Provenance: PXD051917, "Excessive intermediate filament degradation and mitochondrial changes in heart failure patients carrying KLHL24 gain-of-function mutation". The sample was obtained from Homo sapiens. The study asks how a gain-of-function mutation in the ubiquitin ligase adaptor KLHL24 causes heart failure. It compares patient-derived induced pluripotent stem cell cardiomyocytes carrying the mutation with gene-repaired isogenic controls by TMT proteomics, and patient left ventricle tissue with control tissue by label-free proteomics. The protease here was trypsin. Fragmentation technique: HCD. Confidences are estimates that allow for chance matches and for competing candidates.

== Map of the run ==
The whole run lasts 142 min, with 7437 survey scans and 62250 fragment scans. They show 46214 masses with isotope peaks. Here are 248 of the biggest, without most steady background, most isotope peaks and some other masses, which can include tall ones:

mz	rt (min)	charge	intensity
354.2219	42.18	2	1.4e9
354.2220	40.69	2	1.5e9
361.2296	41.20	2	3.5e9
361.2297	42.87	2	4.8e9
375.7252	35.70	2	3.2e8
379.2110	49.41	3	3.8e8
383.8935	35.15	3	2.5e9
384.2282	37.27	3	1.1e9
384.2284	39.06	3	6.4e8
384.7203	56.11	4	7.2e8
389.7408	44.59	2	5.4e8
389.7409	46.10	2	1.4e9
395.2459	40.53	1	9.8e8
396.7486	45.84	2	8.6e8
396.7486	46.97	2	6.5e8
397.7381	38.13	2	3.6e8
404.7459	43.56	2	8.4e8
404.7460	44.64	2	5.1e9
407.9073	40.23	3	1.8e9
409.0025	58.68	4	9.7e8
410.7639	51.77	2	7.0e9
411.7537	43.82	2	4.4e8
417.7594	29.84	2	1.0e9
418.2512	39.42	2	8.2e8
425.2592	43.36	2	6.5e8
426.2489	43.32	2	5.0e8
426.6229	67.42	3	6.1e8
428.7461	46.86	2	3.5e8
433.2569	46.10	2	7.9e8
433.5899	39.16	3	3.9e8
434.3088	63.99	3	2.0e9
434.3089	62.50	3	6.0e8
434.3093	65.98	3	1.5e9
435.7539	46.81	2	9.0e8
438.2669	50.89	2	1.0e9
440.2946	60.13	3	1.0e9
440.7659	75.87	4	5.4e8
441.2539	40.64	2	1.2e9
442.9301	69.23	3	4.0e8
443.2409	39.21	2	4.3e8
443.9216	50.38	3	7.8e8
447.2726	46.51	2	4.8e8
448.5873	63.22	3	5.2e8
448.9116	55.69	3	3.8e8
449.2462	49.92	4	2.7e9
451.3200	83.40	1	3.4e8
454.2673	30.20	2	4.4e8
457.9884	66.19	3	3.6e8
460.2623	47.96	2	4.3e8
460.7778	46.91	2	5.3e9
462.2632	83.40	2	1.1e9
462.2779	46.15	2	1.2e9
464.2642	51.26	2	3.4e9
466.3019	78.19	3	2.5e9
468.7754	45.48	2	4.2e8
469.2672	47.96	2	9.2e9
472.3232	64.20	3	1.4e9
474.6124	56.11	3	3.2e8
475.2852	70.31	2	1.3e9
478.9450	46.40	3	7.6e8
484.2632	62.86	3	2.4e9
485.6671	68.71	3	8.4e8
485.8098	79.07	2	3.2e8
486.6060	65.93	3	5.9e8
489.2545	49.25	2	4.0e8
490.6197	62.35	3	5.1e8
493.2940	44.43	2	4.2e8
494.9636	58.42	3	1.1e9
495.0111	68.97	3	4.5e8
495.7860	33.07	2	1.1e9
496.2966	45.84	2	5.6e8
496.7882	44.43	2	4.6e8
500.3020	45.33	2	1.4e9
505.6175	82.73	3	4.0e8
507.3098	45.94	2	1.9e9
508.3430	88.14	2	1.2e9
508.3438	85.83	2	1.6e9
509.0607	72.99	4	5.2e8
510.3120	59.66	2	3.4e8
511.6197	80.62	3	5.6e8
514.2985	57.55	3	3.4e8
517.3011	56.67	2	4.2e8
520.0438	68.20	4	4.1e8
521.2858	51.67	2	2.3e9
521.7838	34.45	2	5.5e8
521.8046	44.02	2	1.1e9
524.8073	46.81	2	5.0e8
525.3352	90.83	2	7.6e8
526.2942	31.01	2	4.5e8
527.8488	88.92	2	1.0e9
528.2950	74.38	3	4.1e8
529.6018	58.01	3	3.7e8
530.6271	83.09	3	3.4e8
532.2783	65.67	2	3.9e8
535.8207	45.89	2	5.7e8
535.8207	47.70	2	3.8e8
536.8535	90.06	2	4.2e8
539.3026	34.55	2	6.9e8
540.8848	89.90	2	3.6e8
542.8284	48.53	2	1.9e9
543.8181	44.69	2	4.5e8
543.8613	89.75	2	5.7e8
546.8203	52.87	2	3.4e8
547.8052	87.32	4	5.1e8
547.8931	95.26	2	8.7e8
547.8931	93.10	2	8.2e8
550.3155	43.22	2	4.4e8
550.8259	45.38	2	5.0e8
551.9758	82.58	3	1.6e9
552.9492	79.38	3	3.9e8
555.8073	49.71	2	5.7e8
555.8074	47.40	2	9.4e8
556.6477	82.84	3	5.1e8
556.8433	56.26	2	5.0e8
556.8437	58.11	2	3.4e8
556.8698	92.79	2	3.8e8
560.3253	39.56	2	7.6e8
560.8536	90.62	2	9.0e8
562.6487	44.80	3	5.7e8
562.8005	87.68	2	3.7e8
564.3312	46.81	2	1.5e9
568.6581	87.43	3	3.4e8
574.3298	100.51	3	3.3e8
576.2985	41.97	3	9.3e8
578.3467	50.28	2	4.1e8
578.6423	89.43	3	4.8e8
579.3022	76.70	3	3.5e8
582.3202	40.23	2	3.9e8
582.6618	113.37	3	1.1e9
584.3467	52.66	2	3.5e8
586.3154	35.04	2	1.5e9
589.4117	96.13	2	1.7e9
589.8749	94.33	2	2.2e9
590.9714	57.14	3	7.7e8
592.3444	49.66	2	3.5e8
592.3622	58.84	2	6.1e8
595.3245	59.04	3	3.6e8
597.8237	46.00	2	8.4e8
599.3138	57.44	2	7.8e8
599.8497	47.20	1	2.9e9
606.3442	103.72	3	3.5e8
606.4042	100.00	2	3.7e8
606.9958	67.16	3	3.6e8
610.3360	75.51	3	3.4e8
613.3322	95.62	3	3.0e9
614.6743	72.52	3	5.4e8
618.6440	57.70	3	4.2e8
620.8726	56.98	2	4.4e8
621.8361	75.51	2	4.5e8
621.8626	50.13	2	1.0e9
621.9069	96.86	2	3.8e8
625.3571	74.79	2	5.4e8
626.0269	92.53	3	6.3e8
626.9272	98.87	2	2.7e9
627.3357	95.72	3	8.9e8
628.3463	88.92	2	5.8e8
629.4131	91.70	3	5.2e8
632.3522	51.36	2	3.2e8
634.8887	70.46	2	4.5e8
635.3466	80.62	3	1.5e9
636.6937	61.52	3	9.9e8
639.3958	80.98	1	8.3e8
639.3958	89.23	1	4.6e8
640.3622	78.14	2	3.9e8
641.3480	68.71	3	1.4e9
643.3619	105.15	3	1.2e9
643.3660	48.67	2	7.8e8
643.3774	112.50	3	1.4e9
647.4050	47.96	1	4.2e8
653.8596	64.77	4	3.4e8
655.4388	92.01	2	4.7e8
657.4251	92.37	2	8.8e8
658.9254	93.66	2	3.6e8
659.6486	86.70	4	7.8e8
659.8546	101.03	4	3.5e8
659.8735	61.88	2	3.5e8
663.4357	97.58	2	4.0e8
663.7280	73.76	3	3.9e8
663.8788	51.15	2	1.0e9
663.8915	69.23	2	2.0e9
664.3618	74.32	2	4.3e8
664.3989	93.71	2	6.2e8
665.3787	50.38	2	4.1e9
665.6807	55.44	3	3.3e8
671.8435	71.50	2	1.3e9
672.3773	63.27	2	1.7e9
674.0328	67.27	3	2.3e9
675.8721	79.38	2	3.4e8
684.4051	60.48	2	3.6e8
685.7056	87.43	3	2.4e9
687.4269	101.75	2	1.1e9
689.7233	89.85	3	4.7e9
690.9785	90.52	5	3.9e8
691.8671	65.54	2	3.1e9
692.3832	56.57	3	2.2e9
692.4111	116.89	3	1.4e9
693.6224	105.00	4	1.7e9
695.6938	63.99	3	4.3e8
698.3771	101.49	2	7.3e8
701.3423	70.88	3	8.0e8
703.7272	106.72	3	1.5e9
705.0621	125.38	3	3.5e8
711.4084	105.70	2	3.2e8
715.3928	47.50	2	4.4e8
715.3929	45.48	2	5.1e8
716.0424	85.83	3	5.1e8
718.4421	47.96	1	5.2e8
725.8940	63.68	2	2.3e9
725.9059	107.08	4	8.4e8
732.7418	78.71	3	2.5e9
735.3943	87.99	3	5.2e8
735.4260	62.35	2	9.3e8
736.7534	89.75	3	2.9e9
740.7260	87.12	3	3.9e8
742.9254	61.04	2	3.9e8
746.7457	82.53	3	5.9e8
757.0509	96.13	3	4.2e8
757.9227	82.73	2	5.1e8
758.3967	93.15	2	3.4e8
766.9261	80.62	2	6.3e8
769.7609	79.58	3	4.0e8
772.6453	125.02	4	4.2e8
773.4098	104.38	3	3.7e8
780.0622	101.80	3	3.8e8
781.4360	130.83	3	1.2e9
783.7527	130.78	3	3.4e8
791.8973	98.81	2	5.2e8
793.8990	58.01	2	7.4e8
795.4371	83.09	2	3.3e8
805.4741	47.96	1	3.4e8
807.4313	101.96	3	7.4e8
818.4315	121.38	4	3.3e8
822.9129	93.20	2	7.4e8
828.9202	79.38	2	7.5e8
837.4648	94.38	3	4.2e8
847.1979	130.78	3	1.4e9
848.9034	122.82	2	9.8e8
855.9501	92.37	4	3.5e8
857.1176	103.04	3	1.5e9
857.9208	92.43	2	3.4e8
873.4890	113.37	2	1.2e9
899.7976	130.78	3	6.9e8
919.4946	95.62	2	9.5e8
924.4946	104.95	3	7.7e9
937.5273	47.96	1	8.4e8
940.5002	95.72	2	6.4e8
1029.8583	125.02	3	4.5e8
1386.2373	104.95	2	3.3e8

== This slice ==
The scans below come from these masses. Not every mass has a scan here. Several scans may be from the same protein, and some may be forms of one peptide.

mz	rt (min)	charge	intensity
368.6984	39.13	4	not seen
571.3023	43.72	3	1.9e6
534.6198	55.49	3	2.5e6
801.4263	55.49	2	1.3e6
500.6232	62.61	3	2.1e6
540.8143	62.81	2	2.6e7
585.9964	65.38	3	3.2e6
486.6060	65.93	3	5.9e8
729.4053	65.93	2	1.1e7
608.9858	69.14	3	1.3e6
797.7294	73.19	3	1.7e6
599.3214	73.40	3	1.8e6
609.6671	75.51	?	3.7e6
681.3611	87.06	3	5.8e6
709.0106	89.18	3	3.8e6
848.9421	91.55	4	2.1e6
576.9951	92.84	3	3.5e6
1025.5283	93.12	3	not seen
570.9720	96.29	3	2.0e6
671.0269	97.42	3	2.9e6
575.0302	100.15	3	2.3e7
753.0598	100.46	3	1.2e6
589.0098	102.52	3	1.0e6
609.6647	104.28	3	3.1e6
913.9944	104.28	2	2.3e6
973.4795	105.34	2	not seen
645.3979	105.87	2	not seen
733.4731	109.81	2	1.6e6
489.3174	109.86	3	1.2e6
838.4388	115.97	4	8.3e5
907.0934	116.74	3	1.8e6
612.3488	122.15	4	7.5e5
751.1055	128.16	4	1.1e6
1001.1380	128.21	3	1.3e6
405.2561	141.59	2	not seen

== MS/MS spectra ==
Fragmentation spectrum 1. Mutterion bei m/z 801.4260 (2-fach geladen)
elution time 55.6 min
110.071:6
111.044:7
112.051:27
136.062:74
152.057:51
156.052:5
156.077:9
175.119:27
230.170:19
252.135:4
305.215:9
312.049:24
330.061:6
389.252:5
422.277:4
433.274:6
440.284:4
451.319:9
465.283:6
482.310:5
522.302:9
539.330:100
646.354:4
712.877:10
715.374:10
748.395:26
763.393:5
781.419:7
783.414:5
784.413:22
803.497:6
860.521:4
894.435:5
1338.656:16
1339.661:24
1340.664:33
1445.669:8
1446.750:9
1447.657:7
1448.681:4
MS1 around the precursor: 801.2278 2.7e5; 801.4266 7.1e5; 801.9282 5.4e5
Assignments: y1 = 451.319, b1 = 433.274, b4 = 763.393, b5 = 894.435, intact tag = 305.215
First choice: (tmtpro)-QNSEMEQK(tmtpro) (confidence 90%)
Protein: Golgin subfamily A member 4 (GOLGA4, Q13439)

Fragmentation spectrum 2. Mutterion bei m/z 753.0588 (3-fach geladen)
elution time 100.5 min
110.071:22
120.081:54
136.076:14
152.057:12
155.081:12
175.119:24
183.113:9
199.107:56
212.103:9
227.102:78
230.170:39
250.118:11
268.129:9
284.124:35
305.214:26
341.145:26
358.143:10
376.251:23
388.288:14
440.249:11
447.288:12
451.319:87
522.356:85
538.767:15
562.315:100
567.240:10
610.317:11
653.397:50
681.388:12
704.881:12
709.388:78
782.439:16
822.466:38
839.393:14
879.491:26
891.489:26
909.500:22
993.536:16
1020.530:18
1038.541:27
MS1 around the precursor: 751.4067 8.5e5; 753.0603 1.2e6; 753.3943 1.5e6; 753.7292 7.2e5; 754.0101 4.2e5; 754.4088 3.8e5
Assignments: y1 = 451.319, y2 = 522.356, y3 = 653.397, y4 = 782.439, y5 = 879.491, y5++ = 440.249, y7 = 993.536, y9++ = 610.317, b1 = 376.251, b2 = 447.288, b3 = 562.315, b4 = 709.388, b5 = 822.466, b6 = 909.500, b7 = 1038.541, b6-H2O = 891.489, b7-H2O = 1020.530, a4 = 681.388, internal GP = 155.081, internal EP-CO = 199.107, internal GGP = 212.103, internal EP = 227.102, internal PEG = 284.124, internal PEGG = 341.145, internal PEM = 358.143, internal PEGGPE = 567.240, imm(F) = 120.081, intact tag = 305.214
First choice: (tmtpro)-AADFLSEPEGGPEMAK(tmtpro) (confidence 99%)
Protein: E3 ubiquitin-protein ligase RNF213 (RNF213, Q63HN8)

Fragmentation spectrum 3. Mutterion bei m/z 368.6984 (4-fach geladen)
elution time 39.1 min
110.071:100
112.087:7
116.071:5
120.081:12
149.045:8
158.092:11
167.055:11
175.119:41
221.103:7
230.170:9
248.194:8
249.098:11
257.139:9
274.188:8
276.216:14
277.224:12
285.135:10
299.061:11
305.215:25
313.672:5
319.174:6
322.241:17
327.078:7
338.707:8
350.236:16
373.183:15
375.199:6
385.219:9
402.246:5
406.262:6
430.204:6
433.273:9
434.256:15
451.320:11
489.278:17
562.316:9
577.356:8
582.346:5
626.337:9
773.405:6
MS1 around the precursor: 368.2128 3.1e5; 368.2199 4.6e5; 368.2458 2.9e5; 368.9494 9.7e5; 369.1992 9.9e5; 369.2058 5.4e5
Assignments: y1 = 175.119, y2 = 274.188, y3 = 402.246, y4 = 489.278, y5 = 626.337, y5++ = 313.672, y6 = 773.405, b1 = 434.256, b2 = 562.316, y1-NH3 = 158.092, y3-NH3 = 385.219, a1 = 406.262, internal HF-CO = 257.139, internal HF = 285.135, imm(H) = 110.071, imm(R-NH3) = 112.087, imm(F) = 120.081, intact tag = 305.215
First choice: (tmtpro)-EQHFHSQVR (confidence 99%)
Protein: Limb region 1 protein homolog (LMBR1, Q8WVP7)

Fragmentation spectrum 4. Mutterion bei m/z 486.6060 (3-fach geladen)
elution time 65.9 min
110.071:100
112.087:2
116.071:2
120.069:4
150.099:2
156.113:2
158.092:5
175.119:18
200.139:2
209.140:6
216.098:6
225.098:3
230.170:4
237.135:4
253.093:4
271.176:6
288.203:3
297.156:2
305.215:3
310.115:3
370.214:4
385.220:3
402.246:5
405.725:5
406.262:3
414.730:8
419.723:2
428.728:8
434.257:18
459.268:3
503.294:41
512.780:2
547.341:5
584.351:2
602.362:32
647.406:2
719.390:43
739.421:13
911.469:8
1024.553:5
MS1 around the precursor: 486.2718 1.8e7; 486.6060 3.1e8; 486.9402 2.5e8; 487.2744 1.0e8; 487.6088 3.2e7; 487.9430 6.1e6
Assignments: y1 = 175.119, y2 = 288.203, y3 = 402.246, y4 = 503.294, y5 = 602.362, y6 = 739.421, y6++ = 370.214, y8 = 911.469, y9 = 1024.553, y9++ = 512.780, b1 = 434.257, b2 = 547.341, b4 = 719.390, b5++ = 428.728, y1-NH3 = 158.092, y2-NH3 = 271.176, y3-NH3 = 385.220, y5-H2O = 584.351, b5-H2O++ = 419.723, a1 = 406.262, internal HV-CO = 209.140, internal TN = 216.098, internal DH-CO = 225.098, internal HV = 237.135, internal DH = 253.093, internal GDH = 310.115, imm(H) = 110.071, imm(R-NH3) = 112.087, intact tag = 305.215
First choice: (tmtpro)-ELGDHVTNLR (confidence 99%)
Protein: Ferritin heavy chain (FTH1, P02794)

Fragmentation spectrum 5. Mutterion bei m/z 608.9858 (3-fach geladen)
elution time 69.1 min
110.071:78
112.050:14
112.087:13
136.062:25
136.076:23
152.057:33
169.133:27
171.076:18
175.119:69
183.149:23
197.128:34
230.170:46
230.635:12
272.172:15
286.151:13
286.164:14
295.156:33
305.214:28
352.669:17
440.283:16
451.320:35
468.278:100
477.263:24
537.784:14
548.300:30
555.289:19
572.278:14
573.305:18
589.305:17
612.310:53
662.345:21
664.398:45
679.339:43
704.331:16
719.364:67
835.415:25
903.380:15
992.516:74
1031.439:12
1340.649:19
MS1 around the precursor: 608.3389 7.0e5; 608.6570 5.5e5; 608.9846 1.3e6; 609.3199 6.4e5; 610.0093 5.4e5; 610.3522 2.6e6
Assignments: y1 = 175.119, y3++ = 230.635, y4 = 589.305, y4++ = 295.156, y5 = 704.331, y5++ = 352.669, y11++ = 679.339, b1 = 468.278, b3 = 664.398, y2-H2O = 286.151, y4-NH3 = 572.278, y7-NH3 = 903.380, y8-NH3 = 1031.439, y11-NH3 = 1340.649, a1 = 440.283, imm(R-NH3) = 112.087, imm(Y) = 136.076, intact tag = 305.214
First choice: (tmtpro)-YPVIQTDDERER (confidence 99%)
Protein: MARVEL domain-containing protein 2 (MARVELD2, Q8N4S9)

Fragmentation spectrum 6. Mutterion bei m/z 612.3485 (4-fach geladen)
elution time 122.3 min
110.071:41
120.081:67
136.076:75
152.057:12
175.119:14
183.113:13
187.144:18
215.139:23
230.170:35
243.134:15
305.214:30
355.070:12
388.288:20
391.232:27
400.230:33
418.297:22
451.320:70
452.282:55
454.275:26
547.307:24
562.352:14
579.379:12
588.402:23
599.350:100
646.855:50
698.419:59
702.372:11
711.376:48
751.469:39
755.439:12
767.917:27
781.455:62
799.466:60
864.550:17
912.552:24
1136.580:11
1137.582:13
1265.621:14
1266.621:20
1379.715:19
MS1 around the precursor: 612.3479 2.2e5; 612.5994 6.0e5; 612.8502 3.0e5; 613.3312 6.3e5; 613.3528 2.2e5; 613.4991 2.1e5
Assignments: y1 = 451.320, y4++ = 454.275, y6++ = 547.307, y8++ = 646.855, y9++ = 711.376, y10++ = 767.917, b1 = 452.282, b2 = 599.350, b3 = 698.419, b4 = 799.466, b5 = 912.552, y9-H2O++ = 702.372, b4-H2O = 781.455, internal TL-CO = 187.144, internal TL = 215.139, internal LE = 243.134, imm(H) = 110.071, imm(F) = 120.081, imm(Y) = 136.076, intact tag = 305.214
First choice: (tmtpro)-FFVTLLEAQADYHRK(tmtpro) (confidence 99%)
Protein: Rho GTPase-activating protein 17 (ARHGAP17, Q68EM7)

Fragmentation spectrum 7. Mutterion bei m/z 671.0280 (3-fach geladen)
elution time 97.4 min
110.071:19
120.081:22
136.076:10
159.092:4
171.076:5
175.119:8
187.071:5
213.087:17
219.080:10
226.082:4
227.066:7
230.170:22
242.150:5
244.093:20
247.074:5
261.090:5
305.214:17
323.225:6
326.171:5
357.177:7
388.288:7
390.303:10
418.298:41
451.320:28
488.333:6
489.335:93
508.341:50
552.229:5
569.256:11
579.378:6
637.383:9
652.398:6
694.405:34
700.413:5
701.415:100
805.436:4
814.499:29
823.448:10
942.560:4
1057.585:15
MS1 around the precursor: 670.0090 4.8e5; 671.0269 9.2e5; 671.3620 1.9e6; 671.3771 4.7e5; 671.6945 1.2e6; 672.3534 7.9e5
Assignments: y1 = 451.320, y2 = 508.341, y3 = 637.383, y4 = 694.405, y5 = 823.448, b1 = 418.298, b2 = 489.335, b4 = 701.415, b5 = 814.499, b6 = 942.560, b7 = 1057.585, y5-H2O = 805.436, a1 = 390.303, internal EG = 187.071, internal PD = 213.087, internal DM-CO = 219.080, internal LQ = 242.150, internal QD = 244.093, internal DM = 247.074, internal ME = 261.090, internal PDL = 326.171, internal DLQ = 357.177, internal PDLQD = 569.256, intact tag = 305.214
First choice: (tmtpro)-LAPDLQDMEGEGK(tmtpro) (confidence 99%)
Protein: Tetratricopeptide repeat protein 28 (TTC28, Q96AY4)

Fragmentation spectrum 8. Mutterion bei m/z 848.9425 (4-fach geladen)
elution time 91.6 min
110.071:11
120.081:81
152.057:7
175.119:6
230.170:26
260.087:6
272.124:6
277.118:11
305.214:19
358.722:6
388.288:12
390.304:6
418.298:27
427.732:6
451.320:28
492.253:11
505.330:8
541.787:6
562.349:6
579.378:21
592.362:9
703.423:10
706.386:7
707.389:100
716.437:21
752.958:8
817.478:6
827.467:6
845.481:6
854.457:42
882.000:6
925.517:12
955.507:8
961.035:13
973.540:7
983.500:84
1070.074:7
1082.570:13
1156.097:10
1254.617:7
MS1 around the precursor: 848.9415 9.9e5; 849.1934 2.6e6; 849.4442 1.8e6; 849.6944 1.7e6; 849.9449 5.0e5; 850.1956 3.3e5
Assignments: y1 = 451.320, y2 = 579.378, y3 = 716.437, y3++ = 358.722, y4 = 845.481, y5 = 973.540, y6++ = 703.423, y7++ = 752.958, y8++ = 817.478, y9++ = 882.000, y10++ = 925.517, y11++ = 961.035, y13++ = 1070.074, y15++ = 1156.097, b1 = 418.298, b2 = 505.330, b3 = 592.362, b4 = 707.389, b5 = 854.457, b6 = 983.500, b7 = 1082.570, b9 = 1254.617, y2-NH3 = 562.349, y4-H2O = 827.467, a1 = 390.304, a6 = 955.507, internal GDS = 260.087, internal VGD = 272.124, internal FE = 277.118, imm(H) = 110.071, imm(F) = 120.081, intact tag = 305.214
First choice: (tmtpro)-ISSDFEVGDSMASEEVK(tmtpro)QEHQK(tmtpro) (confidence 99%)
Protein: Conserved oligomeric Golgi complex subunit 4 (COG4, Q9H9E3)

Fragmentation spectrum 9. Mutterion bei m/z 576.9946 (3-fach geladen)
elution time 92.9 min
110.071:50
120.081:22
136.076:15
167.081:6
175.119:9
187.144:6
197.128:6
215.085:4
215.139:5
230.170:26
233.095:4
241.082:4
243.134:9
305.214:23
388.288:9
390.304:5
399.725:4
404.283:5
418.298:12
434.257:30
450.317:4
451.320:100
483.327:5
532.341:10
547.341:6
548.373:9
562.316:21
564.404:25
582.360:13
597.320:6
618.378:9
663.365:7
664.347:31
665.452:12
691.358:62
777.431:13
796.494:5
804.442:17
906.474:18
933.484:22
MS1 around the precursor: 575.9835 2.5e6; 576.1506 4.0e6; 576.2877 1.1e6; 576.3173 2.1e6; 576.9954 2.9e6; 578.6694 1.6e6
Assignments: y1 = 451.320, y2 = 564.404, y3 = 665.452, y4 = 796.494, b1 = 434.257, b2 = 562.316, b3 = 691.358, b4 = 804.442, b5 = 933.484, a3 = 663.365, internal TI-CO = 187.144, internal TI-H2O = 197.128, internal MT-H2O = 215.085, internal TI = 215.139, internal MT = 233.095, internal EL = 243.134, intact tag = 305.214
First choice: (tmtpro)-EQELEMTIK(tmtpro) (confidence 99%)
Protein: Golgin subfamily A member 4 (GOLGA4, Q13439)

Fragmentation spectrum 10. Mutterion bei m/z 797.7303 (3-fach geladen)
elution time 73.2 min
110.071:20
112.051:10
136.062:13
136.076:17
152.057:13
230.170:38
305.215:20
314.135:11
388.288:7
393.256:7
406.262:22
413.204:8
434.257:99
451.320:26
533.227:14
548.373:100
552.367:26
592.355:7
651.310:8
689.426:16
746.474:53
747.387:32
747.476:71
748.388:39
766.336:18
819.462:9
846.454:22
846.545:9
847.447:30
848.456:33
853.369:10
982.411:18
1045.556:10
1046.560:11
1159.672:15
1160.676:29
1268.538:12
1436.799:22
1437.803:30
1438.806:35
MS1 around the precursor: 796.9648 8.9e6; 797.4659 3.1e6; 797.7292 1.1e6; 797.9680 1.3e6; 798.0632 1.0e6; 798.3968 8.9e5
Assignments: y1 = 451.320, y2 = 552.367, y3 = 689.426, b3 = 651.310, b4 = 766.336, b5 = 853.369, b6 = 982.411, b9 = 1268.538, imm(H) = 110.071, imm(Y) = 136.076, intact tag = 305.215
First choice: (tmtpro)-C(cam)ADDSETANYISAHTK(tmtpro) (confidence 99%)
Protein: E3 ubiquitin-protein ligase ARIH2 (ARIH2, O95376)

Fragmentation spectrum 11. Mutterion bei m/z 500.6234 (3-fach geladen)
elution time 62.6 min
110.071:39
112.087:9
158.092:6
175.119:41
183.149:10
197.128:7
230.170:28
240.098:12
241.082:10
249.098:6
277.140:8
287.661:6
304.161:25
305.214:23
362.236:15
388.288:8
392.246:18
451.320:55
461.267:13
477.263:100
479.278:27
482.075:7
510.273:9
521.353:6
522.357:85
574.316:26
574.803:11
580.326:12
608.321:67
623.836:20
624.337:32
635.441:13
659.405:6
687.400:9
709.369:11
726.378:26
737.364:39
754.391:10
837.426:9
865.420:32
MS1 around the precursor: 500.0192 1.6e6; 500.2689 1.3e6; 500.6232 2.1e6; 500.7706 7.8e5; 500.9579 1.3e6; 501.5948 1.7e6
Assignments: y1 = 451.320, y2 = 522.357, y3 = 635.441, b1 = 392.246, b2 = 479.278, b3 = 608.321, b4 = 737.364, b5 = 865.420, b2-H2O = 461.267, a3 = 580.326, a4 = 709.369, a5 = 837.426, intact tag = 305.214
First choice: (tmtpro)-SSEEQIAK(tmtpro) (confidence 99%)
Protein: Golgin subfamily A member 4 (GOLGA4, Q13439)

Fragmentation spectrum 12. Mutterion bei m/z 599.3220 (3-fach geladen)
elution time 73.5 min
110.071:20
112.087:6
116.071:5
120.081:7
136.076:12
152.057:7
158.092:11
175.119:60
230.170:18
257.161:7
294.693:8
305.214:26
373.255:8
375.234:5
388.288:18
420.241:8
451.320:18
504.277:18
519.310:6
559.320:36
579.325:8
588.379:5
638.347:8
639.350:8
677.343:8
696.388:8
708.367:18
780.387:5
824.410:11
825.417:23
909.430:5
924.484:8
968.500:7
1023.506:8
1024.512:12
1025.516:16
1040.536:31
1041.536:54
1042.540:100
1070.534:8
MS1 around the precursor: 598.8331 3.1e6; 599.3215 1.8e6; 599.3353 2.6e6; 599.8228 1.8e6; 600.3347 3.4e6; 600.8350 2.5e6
Assignments: y1 = 451.320, y2 = 588.379, y2++ = 294.693, b1 = 420.241, b2 = 519.310, b4 = 780.387, b5 = 909.430, imm(H) = 110.071, intact tag = 305.214
First choice: (tmtpro)-DVC(cam)TELDAHK(tmtpro) (confidence 99%)
Protein: Golgin subfamily A member 4 (GOLGA4, Q13439)
Apparently also in the isolation window: (tmtpro)-FADGEVVR, 2+, precursor 598.83. Ions: y1 = 175.119, y3 = 373.255, y5 = 559.320, b3 = 638.347, b5 = 824.410

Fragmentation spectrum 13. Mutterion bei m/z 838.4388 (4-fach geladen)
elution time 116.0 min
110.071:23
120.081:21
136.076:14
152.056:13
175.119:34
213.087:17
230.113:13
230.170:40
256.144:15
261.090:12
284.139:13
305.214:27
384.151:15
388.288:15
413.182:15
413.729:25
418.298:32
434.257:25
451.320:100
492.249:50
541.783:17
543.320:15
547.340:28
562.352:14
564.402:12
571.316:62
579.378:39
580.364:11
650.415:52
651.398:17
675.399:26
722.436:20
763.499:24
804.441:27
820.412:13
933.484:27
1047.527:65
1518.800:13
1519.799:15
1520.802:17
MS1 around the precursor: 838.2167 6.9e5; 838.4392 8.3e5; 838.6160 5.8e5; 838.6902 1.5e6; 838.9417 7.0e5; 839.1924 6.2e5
Assignments: y1 = 451.320, y2 = 579.378, y3 = 650.415, y4 = 763.499, b1 = 418.298, b2 = 547.340, b3 = 675.399, b4 = 804.441, b5 = 933.484, b6 = 1047.527, y2-NH3 = 562.352, internal QT = 230.113, internal ME = 261.090, internal PGND = 384.151, intact tag = 305.214
First choice: (tmtpro)-LEQEENPGNDNVTIMELQTQLAQK(tmtpro) (confidence 90%)
Protein: Golgin subfamily A member 4 (GOLGA4, Q13439)

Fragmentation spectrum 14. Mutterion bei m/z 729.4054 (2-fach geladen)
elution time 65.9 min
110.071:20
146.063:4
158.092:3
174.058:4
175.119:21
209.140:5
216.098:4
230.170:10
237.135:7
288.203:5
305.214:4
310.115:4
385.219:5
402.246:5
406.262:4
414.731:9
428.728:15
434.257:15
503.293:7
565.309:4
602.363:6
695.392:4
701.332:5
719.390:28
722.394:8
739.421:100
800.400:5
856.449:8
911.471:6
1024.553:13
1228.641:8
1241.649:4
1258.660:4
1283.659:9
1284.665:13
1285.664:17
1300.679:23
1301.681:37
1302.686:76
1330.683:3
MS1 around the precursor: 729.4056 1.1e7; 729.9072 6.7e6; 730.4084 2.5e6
Same neutral mass as scan 4, in a different charge state and at about the same time. Recurring here: that scan's y1, y2, y3, y4, y5, y6, y8 and y9.
Assignments: y1 = 175.119, y2 = 288.203, y3 = 402.246, y4 = 503.293, y5 = 602.363, y6 = 739.421, y8 = 911.471, y9 = 1024.553, b1 = 434.257, b4 = 719.390, b5 = 856.449, b5++ = 428.728, y1-NH3 = 158.092, y3-NH3 = 385.219, y6-NH3 = 722.394, a1 = 406.262, internal HV-CO = 209.140, internal TN = 216.098, internal HV = 237.135, internal GDH = 310.115, imm(H) = 110.071, intact tag = 305.214
First choice: (tmtpro)-ELGDHVTNLR (confidence 99%)
Protein: Ferritin heavy chain (FTH1, P02794)

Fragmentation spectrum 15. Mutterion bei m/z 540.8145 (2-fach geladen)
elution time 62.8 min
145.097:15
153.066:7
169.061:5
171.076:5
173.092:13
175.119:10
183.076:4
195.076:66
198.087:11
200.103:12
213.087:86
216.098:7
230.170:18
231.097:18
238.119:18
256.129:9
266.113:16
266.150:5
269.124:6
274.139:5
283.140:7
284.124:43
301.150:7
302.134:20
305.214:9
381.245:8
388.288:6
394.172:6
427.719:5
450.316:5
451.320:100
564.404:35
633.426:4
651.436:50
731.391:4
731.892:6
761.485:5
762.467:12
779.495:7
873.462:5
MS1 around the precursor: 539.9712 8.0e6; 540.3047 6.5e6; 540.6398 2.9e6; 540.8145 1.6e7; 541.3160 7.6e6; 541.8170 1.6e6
Assignments: y1 = 451.320, y2 = 564.404, y3 = 651.436, y4 = 779.495, b2 = 231.097, b3 = 302.134, y3-H2O = 633.426, y4-H2O = 761.485, y4-NH3 = 762.467, y4-H2O++ = 381.245, b2-H2O = 213.087, b3-H2O = 284.124, a3 = 274.139, internal TA-CO = 145.097, internal TA = 173.092, internal QS-H2O = 198.087, internal AQ = 200.103, internal QS = 216.098, internal TAQ-H2O = 283.140, internal TAQ = 301.150, intact tag = 305.214
First choice: (ac)-STAQSLK(tmtpro) (confidence 99%)
Protein: Acylphosphatase-2 (ACYP2, P14621)

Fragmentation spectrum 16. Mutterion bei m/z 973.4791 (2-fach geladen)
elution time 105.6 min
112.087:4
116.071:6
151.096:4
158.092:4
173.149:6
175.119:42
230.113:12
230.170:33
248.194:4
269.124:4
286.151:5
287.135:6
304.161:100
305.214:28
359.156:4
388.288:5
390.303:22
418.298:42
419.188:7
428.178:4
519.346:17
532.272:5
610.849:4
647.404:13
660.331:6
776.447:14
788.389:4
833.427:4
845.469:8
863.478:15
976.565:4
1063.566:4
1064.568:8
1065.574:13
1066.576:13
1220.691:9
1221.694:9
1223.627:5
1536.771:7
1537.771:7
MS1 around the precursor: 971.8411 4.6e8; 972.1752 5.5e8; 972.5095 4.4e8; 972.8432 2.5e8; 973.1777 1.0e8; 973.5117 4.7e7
Assignments: none made
First choice: none found

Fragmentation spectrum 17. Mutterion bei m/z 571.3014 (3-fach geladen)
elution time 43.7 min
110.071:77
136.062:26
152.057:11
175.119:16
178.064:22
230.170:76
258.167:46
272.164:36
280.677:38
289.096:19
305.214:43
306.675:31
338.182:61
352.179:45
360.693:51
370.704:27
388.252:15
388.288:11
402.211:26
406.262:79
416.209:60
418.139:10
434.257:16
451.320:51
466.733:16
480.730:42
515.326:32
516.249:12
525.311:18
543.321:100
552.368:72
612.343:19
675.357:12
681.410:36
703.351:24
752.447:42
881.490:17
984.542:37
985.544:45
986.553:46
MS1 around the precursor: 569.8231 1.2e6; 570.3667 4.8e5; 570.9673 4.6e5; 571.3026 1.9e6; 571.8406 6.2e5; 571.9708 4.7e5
Assignments: y1 = 451.320, y2 = 552.368, y3 = 681.410, y4 = 752.447, y5 = 881.490, b1 = 406.262, b2 = 543.321, b2++ = 272.164, b3 = 703.351, b3++ = 352.179, b4++ = 416.209, b5++ = 480.730, b6++ = 516.249, b2-H2O = 525.311, a2 = 515.326, a3 = 675.357, internal C(cam)Q = 289.096, internal C(cam)QE = 418.139, imm(H) = 110.071, intact tag = 305.214
First choice: (tmtpro)-THC(cam)QEAETK(tmtpro) (confidence 99%)
Protein: E3 ubiquitin-protein ligase RNF213 (RNF213, Q63HN8)

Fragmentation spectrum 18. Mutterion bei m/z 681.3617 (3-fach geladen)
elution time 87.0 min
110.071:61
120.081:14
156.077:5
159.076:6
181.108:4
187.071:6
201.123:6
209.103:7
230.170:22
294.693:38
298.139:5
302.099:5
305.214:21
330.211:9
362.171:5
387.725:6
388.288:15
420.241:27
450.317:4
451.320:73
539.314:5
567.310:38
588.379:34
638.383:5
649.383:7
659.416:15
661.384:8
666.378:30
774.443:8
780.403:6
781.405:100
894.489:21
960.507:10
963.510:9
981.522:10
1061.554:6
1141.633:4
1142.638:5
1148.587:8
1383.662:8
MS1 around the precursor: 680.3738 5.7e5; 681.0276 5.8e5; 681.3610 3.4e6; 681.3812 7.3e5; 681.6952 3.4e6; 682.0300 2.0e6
Assignments: y1 = 451.320, y2 = 588.379, y2++ = 294.693, y3 = 659.416, y3++ = 330.211, y4 = 774.443, y4++ = 387.725, y6 = 960.507, y7 = 1061.554, y8 = 1148.587, b1 = 420.241, b2 = 567.310, b3 = 666.378, b4 = 781.405, b5 = 894.489, b6 = 981.522, b10 = 1383.662, b6-H2O = 963.510, a2 = 539.314, a3 = 638.383, internal TG = 159.076, internal AH-CO = 181.108, internal GE = 187.071, internal LS = 201.123, internal AH = 209.103, internal GED = 302.099, internal FVD = 362.171, imm(H) = 110.071, imm(F) = 120.081, intact tag = 305.214
First choice: (tmtpro)-DFVDLSTGEDAHK(tmtpro) (confidence 99%)
Protein: Translation initiation factor eIF2 assembly protein (CDC123, O75794)

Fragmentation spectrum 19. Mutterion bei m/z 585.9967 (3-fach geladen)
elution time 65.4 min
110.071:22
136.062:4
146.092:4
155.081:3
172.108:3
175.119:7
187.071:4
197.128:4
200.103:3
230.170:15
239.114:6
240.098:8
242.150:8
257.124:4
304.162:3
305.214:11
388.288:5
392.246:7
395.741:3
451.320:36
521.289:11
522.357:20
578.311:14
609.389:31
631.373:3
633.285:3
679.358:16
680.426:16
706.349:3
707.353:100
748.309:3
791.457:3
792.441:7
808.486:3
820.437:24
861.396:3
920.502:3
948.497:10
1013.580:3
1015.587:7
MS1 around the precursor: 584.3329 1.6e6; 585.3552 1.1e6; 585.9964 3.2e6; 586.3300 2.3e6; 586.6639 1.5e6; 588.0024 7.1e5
Assignments: y1 = 451.320, y2 = 522.357, y3 = 609.389, y4 = 680.426, y5 = 808.486, b1 = 392.246, b2 = 521.289, b3 = 578.311, b4 = 707.353, b5 = 820.437, b6 = 948.497, y5-NH3 = 791.457, y5-H2O++ = 395.741, a4 = 679.358, a5 = 792.441, a6 = 920.502, internal QA-CO = 172.108, internal EG = 187.071, internal QA = 200.103, internal LQ = 242.150, internal QQ = 257.124, intact tag = 305.214
First choice: (tmtpro)-SEGELQQASAK(tmtpro) (confidence 99%)
Protein: Golgin subfamily A member 4 (GOLGA4, Q13439)

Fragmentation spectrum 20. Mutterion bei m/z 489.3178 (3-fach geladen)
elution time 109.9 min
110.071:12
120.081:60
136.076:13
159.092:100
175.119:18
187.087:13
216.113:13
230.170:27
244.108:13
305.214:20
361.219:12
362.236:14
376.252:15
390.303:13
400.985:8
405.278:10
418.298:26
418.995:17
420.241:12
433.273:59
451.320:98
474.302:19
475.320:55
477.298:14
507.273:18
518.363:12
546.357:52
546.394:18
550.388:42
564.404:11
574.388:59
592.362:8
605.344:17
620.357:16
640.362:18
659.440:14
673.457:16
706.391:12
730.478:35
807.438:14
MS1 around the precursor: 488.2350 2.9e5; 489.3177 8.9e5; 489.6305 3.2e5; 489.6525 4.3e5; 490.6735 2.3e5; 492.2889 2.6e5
Assignments: y1 = 451.320, y2 = 550.388, b1 = 418.298, b2 = 475.320, b3 = 574.388, b4 = 673.457, b5 = 730.478, a1 = 390.303, a3 = 546.394, internal GW-CO = 216.113, internal GW = 244.108, imm(W) = 159.092, intact tag = 305.214
First choice: (tmtpro)-IGVVGWVK(tmtpro) (confidence 99%)
Protein: Acylphosphatase-2 (ACYP2, P14621)

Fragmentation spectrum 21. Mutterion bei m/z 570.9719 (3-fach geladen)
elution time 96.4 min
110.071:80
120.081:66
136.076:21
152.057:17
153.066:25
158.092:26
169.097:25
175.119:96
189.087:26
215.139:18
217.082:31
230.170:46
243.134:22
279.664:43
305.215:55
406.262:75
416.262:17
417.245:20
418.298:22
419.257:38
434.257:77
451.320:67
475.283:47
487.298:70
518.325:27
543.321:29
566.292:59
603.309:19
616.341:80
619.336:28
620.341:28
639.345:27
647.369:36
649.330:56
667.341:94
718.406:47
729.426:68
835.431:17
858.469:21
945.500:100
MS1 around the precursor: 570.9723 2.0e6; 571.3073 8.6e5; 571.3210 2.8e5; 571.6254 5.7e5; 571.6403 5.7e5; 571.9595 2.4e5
Assignments: y1 = 175.119, y3 = 416.262, y4 = 487.298, y5 = 616.341, y6 = 729.426, y7 = 858.469, y8 = 945.500, b1 = 406.262, b2 = 566.292, b3 = 667.341, y1-NH3 = 158.092, b3-H2O = 649.330, b5-H2O = 835.431, a3 = 639.345, internal SE-CO = 189.087, internal EL-CO = 215.139, internal SE = 217.082, internal EL = 243.134, intact tag = 305.215
First choice: (tmtpro)-TC(cam)TVSELEAQLR (confidence 99%)
Protein: Golgin subfamily A member 4 (GOLGA4, Q13439)
Apparently also in the isolation window: (tmtpro)-NVEAMNFADIER, 3+, precursor 571.62. Ions: y3 = 417.245, b2 = 518.325, y5 = 603.309, b3 = 647.369, b4 = 718.406

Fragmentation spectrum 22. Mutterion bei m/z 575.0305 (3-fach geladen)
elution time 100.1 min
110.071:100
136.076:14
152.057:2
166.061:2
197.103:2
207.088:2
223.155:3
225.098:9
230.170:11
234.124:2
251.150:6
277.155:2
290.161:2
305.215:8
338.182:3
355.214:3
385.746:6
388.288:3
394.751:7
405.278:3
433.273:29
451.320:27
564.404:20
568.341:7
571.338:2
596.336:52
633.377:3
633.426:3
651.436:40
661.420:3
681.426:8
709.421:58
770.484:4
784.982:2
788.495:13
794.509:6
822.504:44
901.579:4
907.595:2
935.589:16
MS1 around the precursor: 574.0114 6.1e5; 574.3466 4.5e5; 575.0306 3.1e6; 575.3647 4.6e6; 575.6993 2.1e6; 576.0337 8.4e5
Assignments: y1 = 451.320, y2 = 564.404, y3 = 651.436, y4 = 788.495, y4++ = 394.751, y5 = 901.579, b1 = 433.273, b2 = 596.336, b3 = 709.421, b4 = 822.504, b5 = 935.589, y3-H2O = 633.426, y4-H2O = 770.484, y4-H2O++ = 385.746, b7-H2O++ = 571.338, a1 = 405.278, a2 = 568.341, a3 = 681.426, a4 = 794.509, a5 = 907.595, internal HS-CO = 197.103, internal HS-H2O = 207.088, internal LH-CO = 223.155, internal HS = 225.098, internal LH = 251.150, internal YL = 277.155, internal LHS = 338.182, imm(H) = 110.071, imm(Y) = 136.076, intact tag = 305.215
First choice: (tmtpro)-QYLLLHSLK(tmtpro) (confidence 99%)
Protein: Cullin-associated NEDD8-dissociated protein 1 (CAND1, Q86VP6)

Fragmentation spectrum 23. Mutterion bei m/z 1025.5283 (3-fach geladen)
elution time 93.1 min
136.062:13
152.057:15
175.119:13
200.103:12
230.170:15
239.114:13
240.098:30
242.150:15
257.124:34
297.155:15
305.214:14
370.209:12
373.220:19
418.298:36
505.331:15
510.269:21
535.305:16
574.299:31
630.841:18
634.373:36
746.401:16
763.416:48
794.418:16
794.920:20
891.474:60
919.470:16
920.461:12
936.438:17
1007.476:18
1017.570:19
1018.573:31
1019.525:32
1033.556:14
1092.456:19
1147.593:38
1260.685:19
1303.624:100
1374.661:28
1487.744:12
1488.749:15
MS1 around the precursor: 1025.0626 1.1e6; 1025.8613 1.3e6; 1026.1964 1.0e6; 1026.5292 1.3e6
Assignments: y1 = 175.119, y3 = 373.220, y9 = 936.438, y10 = 1007.476, y13 = 1303.624, y14 = 1374.661, y15 = 1487.744, b1 = 418.298, b2 = 505.331, b3 = 634.373, b4 = 763.416, b5 = 891.474, b6 = 1019.525, b7 = 1147.593, b8 = 1260.685, internal QA = 200.103, internal QL = 242.150, internal QQ = 257.124, internal PAQ = 297.155, internal QQL = 370.209, intact tag = 305.214, y15 isotope = 1488.749
First choice: (tmtpro)-ISEEQQQLQQALAPAQASSNSSTPTR (confidence 99%)
Protein: Golgin subfamily A member 4 (GOLGA4, Q13439)

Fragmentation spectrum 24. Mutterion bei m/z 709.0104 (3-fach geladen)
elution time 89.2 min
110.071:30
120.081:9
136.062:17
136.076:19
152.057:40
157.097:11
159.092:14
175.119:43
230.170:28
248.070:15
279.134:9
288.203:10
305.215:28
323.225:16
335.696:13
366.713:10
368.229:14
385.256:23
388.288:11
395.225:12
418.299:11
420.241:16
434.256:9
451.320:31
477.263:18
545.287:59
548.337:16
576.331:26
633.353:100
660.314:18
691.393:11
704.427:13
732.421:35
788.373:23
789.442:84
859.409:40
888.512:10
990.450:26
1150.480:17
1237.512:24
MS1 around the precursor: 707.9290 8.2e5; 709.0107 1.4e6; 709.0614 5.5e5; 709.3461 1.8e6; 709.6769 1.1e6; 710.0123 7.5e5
Assignments: y1 = 175.119, y2 = 288.203, y3 = 385.256, y4 = 545.287, y5 = 660.314, y6 = 788.373, y7 = 859.409, y8 = 990.450, y9 = 1150.480, y10 = 1237.512, b1 = 420.241, b2 = 477.263, b3 = 576.331, b4 = 633.353, b5 = 732.421, b6 = 789.442, b7 = 888.512, y3-NH3 = 368.229, a3 = 548.337, a5 = 704.427, internal GV = 157.097, internal SC(cam) = 248.070, intact tag = 305.215
First choice: (tmtpro)-DGVGVGVSC(cam)MAQDC(cam)PLR (confidence 99%)
Protein: E3 ubiquitin-protein ligase ARIH2 (ARIH2, O95376)

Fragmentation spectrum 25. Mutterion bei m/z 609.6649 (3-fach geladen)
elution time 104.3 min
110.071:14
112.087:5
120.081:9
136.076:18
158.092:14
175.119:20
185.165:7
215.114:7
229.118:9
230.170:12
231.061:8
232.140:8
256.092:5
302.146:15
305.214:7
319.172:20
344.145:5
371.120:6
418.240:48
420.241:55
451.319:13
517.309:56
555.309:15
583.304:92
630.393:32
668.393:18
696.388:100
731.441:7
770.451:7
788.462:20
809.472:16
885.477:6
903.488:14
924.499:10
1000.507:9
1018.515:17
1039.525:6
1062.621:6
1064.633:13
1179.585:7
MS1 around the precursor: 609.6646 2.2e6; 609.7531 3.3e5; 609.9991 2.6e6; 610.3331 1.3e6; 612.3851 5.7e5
Assignments: y1 = 175.119, y2 = 232.140, y3 = 319.172, y4 = 418.240, y5 = 517.309, y6 = 630.393, y7 = 731.441, y8 = 788.462, y9 = 903.488, y10 = 1018.515, b1 = 420.241, b2 = 583.304, b3 = 696.388, b4 = 809.472, b5 = 924.499, b6 = 1039.525, y1-NH3 = 158.092, y2-NH3 = 215.114, y3-NH3 = 302.146, y8-H2O = 770.451, y9-H2O = 885.477, y10-H2O = 1000.507, b8-H2O = 1179.585, a2 = 555.309, a3 = 668.393, internal LD = 229.118, internal DD = 231.061, internal LDD = 344.145, imm(R-NH3) = 112.087, imm(Y) = 136.076, intact tag = 305.214
First choice: (tmtpro)-DYLLDDGTLVVSGR (confidence 99%)
Protein: Translation initiation factor eIF2 assembly protein (CDC123, O75794)

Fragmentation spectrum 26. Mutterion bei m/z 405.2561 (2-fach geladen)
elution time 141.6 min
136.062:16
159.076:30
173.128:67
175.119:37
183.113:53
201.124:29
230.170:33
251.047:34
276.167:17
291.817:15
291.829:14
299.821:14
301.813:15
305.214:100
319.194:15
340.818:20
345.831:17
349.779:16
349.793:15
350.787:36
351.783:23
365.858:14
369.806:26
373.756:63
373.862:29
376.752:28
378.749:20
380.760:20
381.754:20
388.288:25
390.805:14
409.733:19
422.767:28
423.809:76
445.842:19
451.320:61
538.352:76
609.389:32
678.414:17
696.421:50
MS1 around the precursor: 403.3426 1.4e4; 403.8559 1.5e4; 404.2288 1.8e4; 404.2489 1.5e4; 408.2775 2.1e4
Assignments: none made
First choice: no reliable match

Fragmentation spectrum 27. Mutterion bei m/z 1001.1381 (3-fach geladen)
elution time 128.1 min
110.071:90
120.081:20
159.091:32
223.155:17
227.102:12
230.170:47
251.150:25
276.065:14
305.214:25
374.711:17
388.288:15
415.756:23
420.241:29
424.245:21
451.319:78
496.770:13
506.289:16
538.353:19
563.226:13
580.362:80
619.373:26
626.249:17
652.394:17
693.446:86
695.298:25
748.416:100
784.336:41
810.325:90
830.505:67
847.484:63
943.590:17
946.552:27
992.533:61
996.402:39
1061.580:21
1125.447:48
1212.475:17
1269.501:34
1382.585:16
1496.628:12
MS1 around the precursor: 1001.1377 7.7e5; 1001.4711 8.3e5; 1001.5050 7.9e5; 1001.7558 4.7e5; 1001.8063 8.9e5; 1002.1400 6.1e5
Assignments: y1 = 451.319, y2 = 580.362, y3 = 693.446, y4 = 830.505, y4++ = 415.756, y5 = 943.590, b1 = 420.241, b3 = 695.298, b4 = 810.325, b5 = 996.402, b6 = 1125.447, b7 = 1212.475, b8 = 1269.501, b9 = 1382.585, b10 = 1496.628, internal LH-CO = 223.155, internal LH = 251.150, internal C(cam)D = 276.065, imm(H) = 110.071, imm(W) = 159.091, intact tag = 305.214
First choice: (tmtpro)-DC(cam)DDWESGLNAMEC(cam)ALHLEK(tmtpro) (confidence 99%)
Protein: Ferritin heavy chain (FTH1, P02794)

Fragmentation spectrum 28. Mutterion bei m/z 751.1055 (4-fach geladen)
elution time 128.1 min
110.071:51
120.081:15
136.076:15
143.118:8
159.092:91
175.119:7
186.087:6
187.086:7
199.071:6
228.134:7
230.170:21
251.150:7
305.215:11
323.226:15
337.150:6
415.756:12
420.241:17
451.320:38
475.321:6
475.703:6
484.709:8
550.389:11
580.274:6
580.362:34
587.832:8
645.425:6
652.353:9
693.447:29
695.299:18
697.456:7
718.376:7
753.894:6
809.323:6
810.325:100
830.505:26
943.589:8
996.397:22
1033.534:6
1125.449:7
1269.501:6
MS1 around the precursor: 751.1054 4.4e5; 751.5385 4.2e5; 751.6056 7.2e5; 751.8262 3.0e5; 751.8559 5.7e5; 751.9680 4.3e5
Same neutral mass as scan 27, in a different charge state and at about the same time. The peaks in common include scan 27's b6, b8, y1, y2, y3, y4, y4++ and y5.
Assignments: y1 = 451.320, y2 = 580.362, y3 = 693.447, y4 = 830.505, y4++ = 415.756, y5 = 943.589, y7++ = 587.832, y8++ = 652.353, b1 = 420.241, b2 = 580.274, b3 = 695.299, b4 = 810.325, b5 = 996.397, b6 = 1125.449, b8 = 1269.501, internal NA = 186.087, internal LN = 228.134, internal LH = 251.150, imm(H) = 110.071, imm(W) = 159.092, intact tag = 305.215
First choice: (tmtpro)-DC(cam)DDWESGLNAMEC(cam)ALHLEK(tmtpro) (confidence 99%)
Protein: Ferritin heavy chain (FTH1, P02794)

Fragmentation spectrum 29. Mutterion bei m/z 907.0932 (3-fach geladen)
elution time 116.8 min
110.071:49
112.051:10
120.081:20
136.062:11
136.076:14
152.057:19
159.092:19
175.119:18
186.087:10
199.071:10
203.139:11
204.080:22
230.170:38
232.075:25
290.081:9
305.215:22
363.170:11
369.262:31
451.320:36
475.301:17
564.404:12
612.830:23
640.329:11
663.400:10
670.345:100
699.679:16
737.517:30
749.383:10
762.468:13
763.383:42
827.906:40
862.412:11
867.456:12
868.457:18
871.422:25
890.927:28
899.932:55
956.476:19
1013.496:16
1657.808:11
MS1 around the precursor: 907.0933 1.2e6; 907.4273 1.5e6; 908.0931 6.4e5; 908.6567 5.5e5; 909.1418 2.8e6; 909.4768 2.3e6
Assignments: y2 = 203.139, y3 = 363.170, b1 = 737.517, b1++ = 369.262, b3++ = 475.301, b5++ = 612.830, b6++ = 670.345, b7++ = 763.383, b8++ = 827.906, b9++ = 871.422, b10++ = 899.932, b11++ = 956.476, b12++ = 1013.496, b9-H2O++ = 862.412, b10-H2O++ = 890.927, internal NA = 186.087, internal C(cam)A-CO = 204.080, internal C(cam)A = 232.075, internal EC(cam) = 290.081, imm(W) = 159.092, intact tag = 305.215
First choice: (tmtpro)-K(tmtpro)PDC(cam)DDWESGLNAMEC(cam)AL (confidence 99%)
Protein: Ferritin heavy chain (FTH1, P02794)

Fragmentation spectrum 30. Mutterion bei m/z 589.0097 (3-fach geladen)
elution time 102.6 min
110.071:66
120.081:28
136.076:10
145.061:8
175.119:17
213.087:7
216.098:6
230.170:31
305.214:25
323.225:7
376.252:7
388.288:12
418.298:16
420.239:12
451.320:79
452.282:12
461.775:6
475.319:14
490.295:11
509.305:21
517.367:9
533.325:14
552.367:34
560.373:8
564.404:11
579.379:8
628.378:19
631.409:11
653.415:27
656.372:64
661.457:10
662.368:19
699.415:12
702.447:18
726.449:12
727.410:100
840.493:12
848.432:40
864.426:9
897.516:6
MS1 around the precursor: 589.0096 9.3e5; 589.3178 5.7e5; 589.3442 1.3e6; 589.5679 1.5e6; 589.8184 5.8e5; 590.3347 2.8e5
Assignments: y1 = 451.320, y2 = 552.367, y3 = 653.415, b1 = 452.282, b2 = 509.305, b3 = 656.372, b4 = 727.410, b5 = 840.493, b6 = 897.516, a3 = 628.378, a4 = 699.415, internal GS = 145.061, internal SQ = 216.098, imm(F) = 120.081, intact tag = 305.214
First choice: (tmtpro)-FGFAIGSQTTK(tmtpro) (confidence 99%)
Protein: PEST proteolytic signal-containing nuclear protein (PCNP, Q8WW12)

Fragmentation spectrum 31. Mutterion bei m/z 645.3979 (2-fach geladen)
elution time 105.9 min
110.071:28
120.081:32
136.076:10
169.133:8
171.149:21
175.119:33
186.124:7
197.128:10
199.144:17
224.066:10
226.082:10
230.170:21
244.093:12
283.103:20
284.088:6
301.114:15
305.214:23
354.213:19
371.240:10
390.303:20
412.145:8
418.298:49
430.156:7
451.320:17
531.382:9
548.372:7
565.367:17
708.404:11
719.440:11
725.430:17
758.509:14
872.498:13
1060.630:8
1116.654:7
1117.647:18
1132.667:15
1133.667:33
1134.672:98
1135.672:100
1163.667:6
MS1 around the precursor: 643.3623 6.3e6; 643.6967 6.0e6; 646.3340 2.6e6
Assignments: y1 = 175.119, y3 = 371.240, y7 = 725.430, y8 = 872.498, b1 = 418.298, b2 = 565.367, b4 = 719.440, y3-NH3 = 354.213, y7-NH3 = 708.404, a1 = 390.303, imm(F) = 120.081, intact tag = 305.214
First choice: (tmtpro)-IFPGLSPVR (confidence 99%)
Protein: F-actin-uncapping protein LRRC16A (CARMIL1, Q5VZK9)

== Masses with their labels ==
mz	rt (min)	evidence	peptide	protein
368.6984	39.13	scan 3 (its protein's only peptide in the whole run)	(tmtpro)-EQHFHSQVR	LMBR1 (rests on one peptide)
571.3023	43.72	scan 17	(tmtpro)-THC(cam)QEAETK(tmtpro)	RNF213
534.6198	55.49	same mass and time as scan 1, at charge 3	(tmtpro)-QNSEMEQK(tmtpro)	GOLGA4
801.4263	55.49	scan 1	(tmtpro)-QNSEMEQK(tmtpro)	GOLGA4
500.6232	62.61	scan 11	(tmtpro)-SSEEQIAK(tmtpro)	GOLGA4
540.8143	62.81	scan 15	(ac)-STAQSLK(tmtpro)	ACYP2
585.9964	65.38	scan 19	(tmtpro)-SEGELQQASAK(tmtpro)	GOLGA4
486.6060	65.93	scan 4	(tmtpro)-ELGDHVTNLR	FTH1
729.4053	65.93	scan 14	(tmtpro)-ELGDHVTNLR	FTH1
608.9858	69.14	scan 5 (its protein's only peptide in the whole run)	(tmtpro)-YPVIQTDDERER	MARVELD2 (rests on one peptide)
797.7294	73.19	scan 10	(tmtpro)-C(cam)ADDSETANYISAHTK(tmtpro)	ARIH2
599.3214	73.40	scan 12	(tmtpro)-DVC(cam)TELDAHK(tmtpro)	GOLGA4
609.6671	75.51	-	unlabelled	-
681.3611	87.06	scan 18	(tmtpro)-DFVDLSTGEDAHK(tmtpro)	CDC123
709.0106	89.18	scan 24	(tmtpro)-DGVGVGVSC(cam)MAQDC(cam)PLR	ARIH2
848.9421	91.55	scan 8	(tmtpro)-ISSDFEVGDSMASEEVK(tmtpro)QEHQK(tmtpro)	COG4
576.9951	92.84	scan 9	(tmtpro)-EQELEMTIK(tmtpro)	GOLGA4
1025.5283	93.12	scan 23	(tmtpro)-ISEEQQQLQQALAPAQASSNSSTPTR	GOLGA4
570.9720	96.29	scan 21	(tmtpro)-TC(cam)TVSELEAQLR	GOLGA4
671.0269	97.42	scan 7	(tmtpro)-LAPDLQDMEGEGK(tmtpro)	TTC28
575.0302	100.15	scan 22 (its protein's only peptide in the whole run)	(tmtpro)-QYLLLHSLK(tmtpro)	CAND1 (rests on one peptide)
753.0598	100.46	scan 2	(tmtpro)-AADFLSEPEGGPEMAK(tmtpro)	RNF213
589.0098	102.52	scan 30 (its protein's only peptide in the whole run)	(tmtpro)-FGFAIGSQTTK(tmtpro)	PCNP (rests on one peptide)
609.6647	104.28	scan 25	(tmtpro)-DYLLDDGTLVVSGR	CDC123
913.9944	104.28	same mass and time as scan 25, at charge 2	(tmtpro)-DYLLDDGTLVVSGR	CDC123
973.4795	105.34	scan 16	unlabelled	-
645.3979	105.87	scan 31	(tmtpro)-IFPGLSPVR	CARMIL1
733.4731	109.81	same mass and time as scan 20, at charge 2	(tmtpro)-IGVVGWVK(tmtpro)	ACYP2
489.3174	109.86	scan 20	(tmtpro)-IGVVGWVK(tmtpro)	ACYP2
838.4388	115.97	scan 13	(tmtpro)-LEQEENPGNDNVTIMELQTQLAQK(tmtpro)	GOLGA4
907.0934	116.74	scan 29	(tmtpro)-K(tmtpro)PDC(cam)DDWESGLNAMEC(cam)AL	FTH1
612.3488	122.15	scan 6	(tmtpro)-FFVTLLEAQADYHRK(tmtpro)	ARHGAP17
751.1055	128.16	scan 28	(tmtpro)-DC(cam)DDWESGLNAMEC(cam)ALHLEK(tmtpro)	FTH1
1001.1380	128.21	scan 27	(tmtpro)-DC(cam)DDWESGLNAMEC(cam)ALHLEK(tmtpro)	FTH1
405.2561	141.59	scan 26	unlabelled	-

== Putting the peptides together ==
- Scans 1, 9, 11, 12, 13, 19, 21 and 23: 8 peptides of Golgin subfamily A member 4 (GOLGA4, Q13439). These scans cover residues 9-34, 473-480, 789-799, 851-860, 873-880, 1268-1279, 2009-2017 and 2092-2115 of its 2230 residues.
- Scans 2 and 17: 2 peptides of E3 ubiquitin-protein ligase RNF213 (RNF213, Q63HN8). These scans cover residues 308-316 and 4239-4254 of its 5207 residues.
- Scans 4, 14, 27, 28 and 29: 3 peptides of Ferritin heavy chain (FTH1, P02794). These scans cover residues 88-109 and 148-157 of its 183 residues.
- Scans 10 and 24: 2 peptides of E3 ubiquitin-protein ligase ARIH2 (ARIH2, O95376). These scans cover residues 175-191 and 280-295 of its 493 residues.
- Scans 15 and 20: 2 peptides of Acylphosphatase-2 (ACYP2, P14621). These scans cover residues 2-8 and 34-41 of its 99 residues.
- Scans 18 and 25: 2 peptides of Translation initiation factor eIF2 assembly protein (CDC123, O75794). These scans cover residues 36-49 and 309-321 of its 336 residues.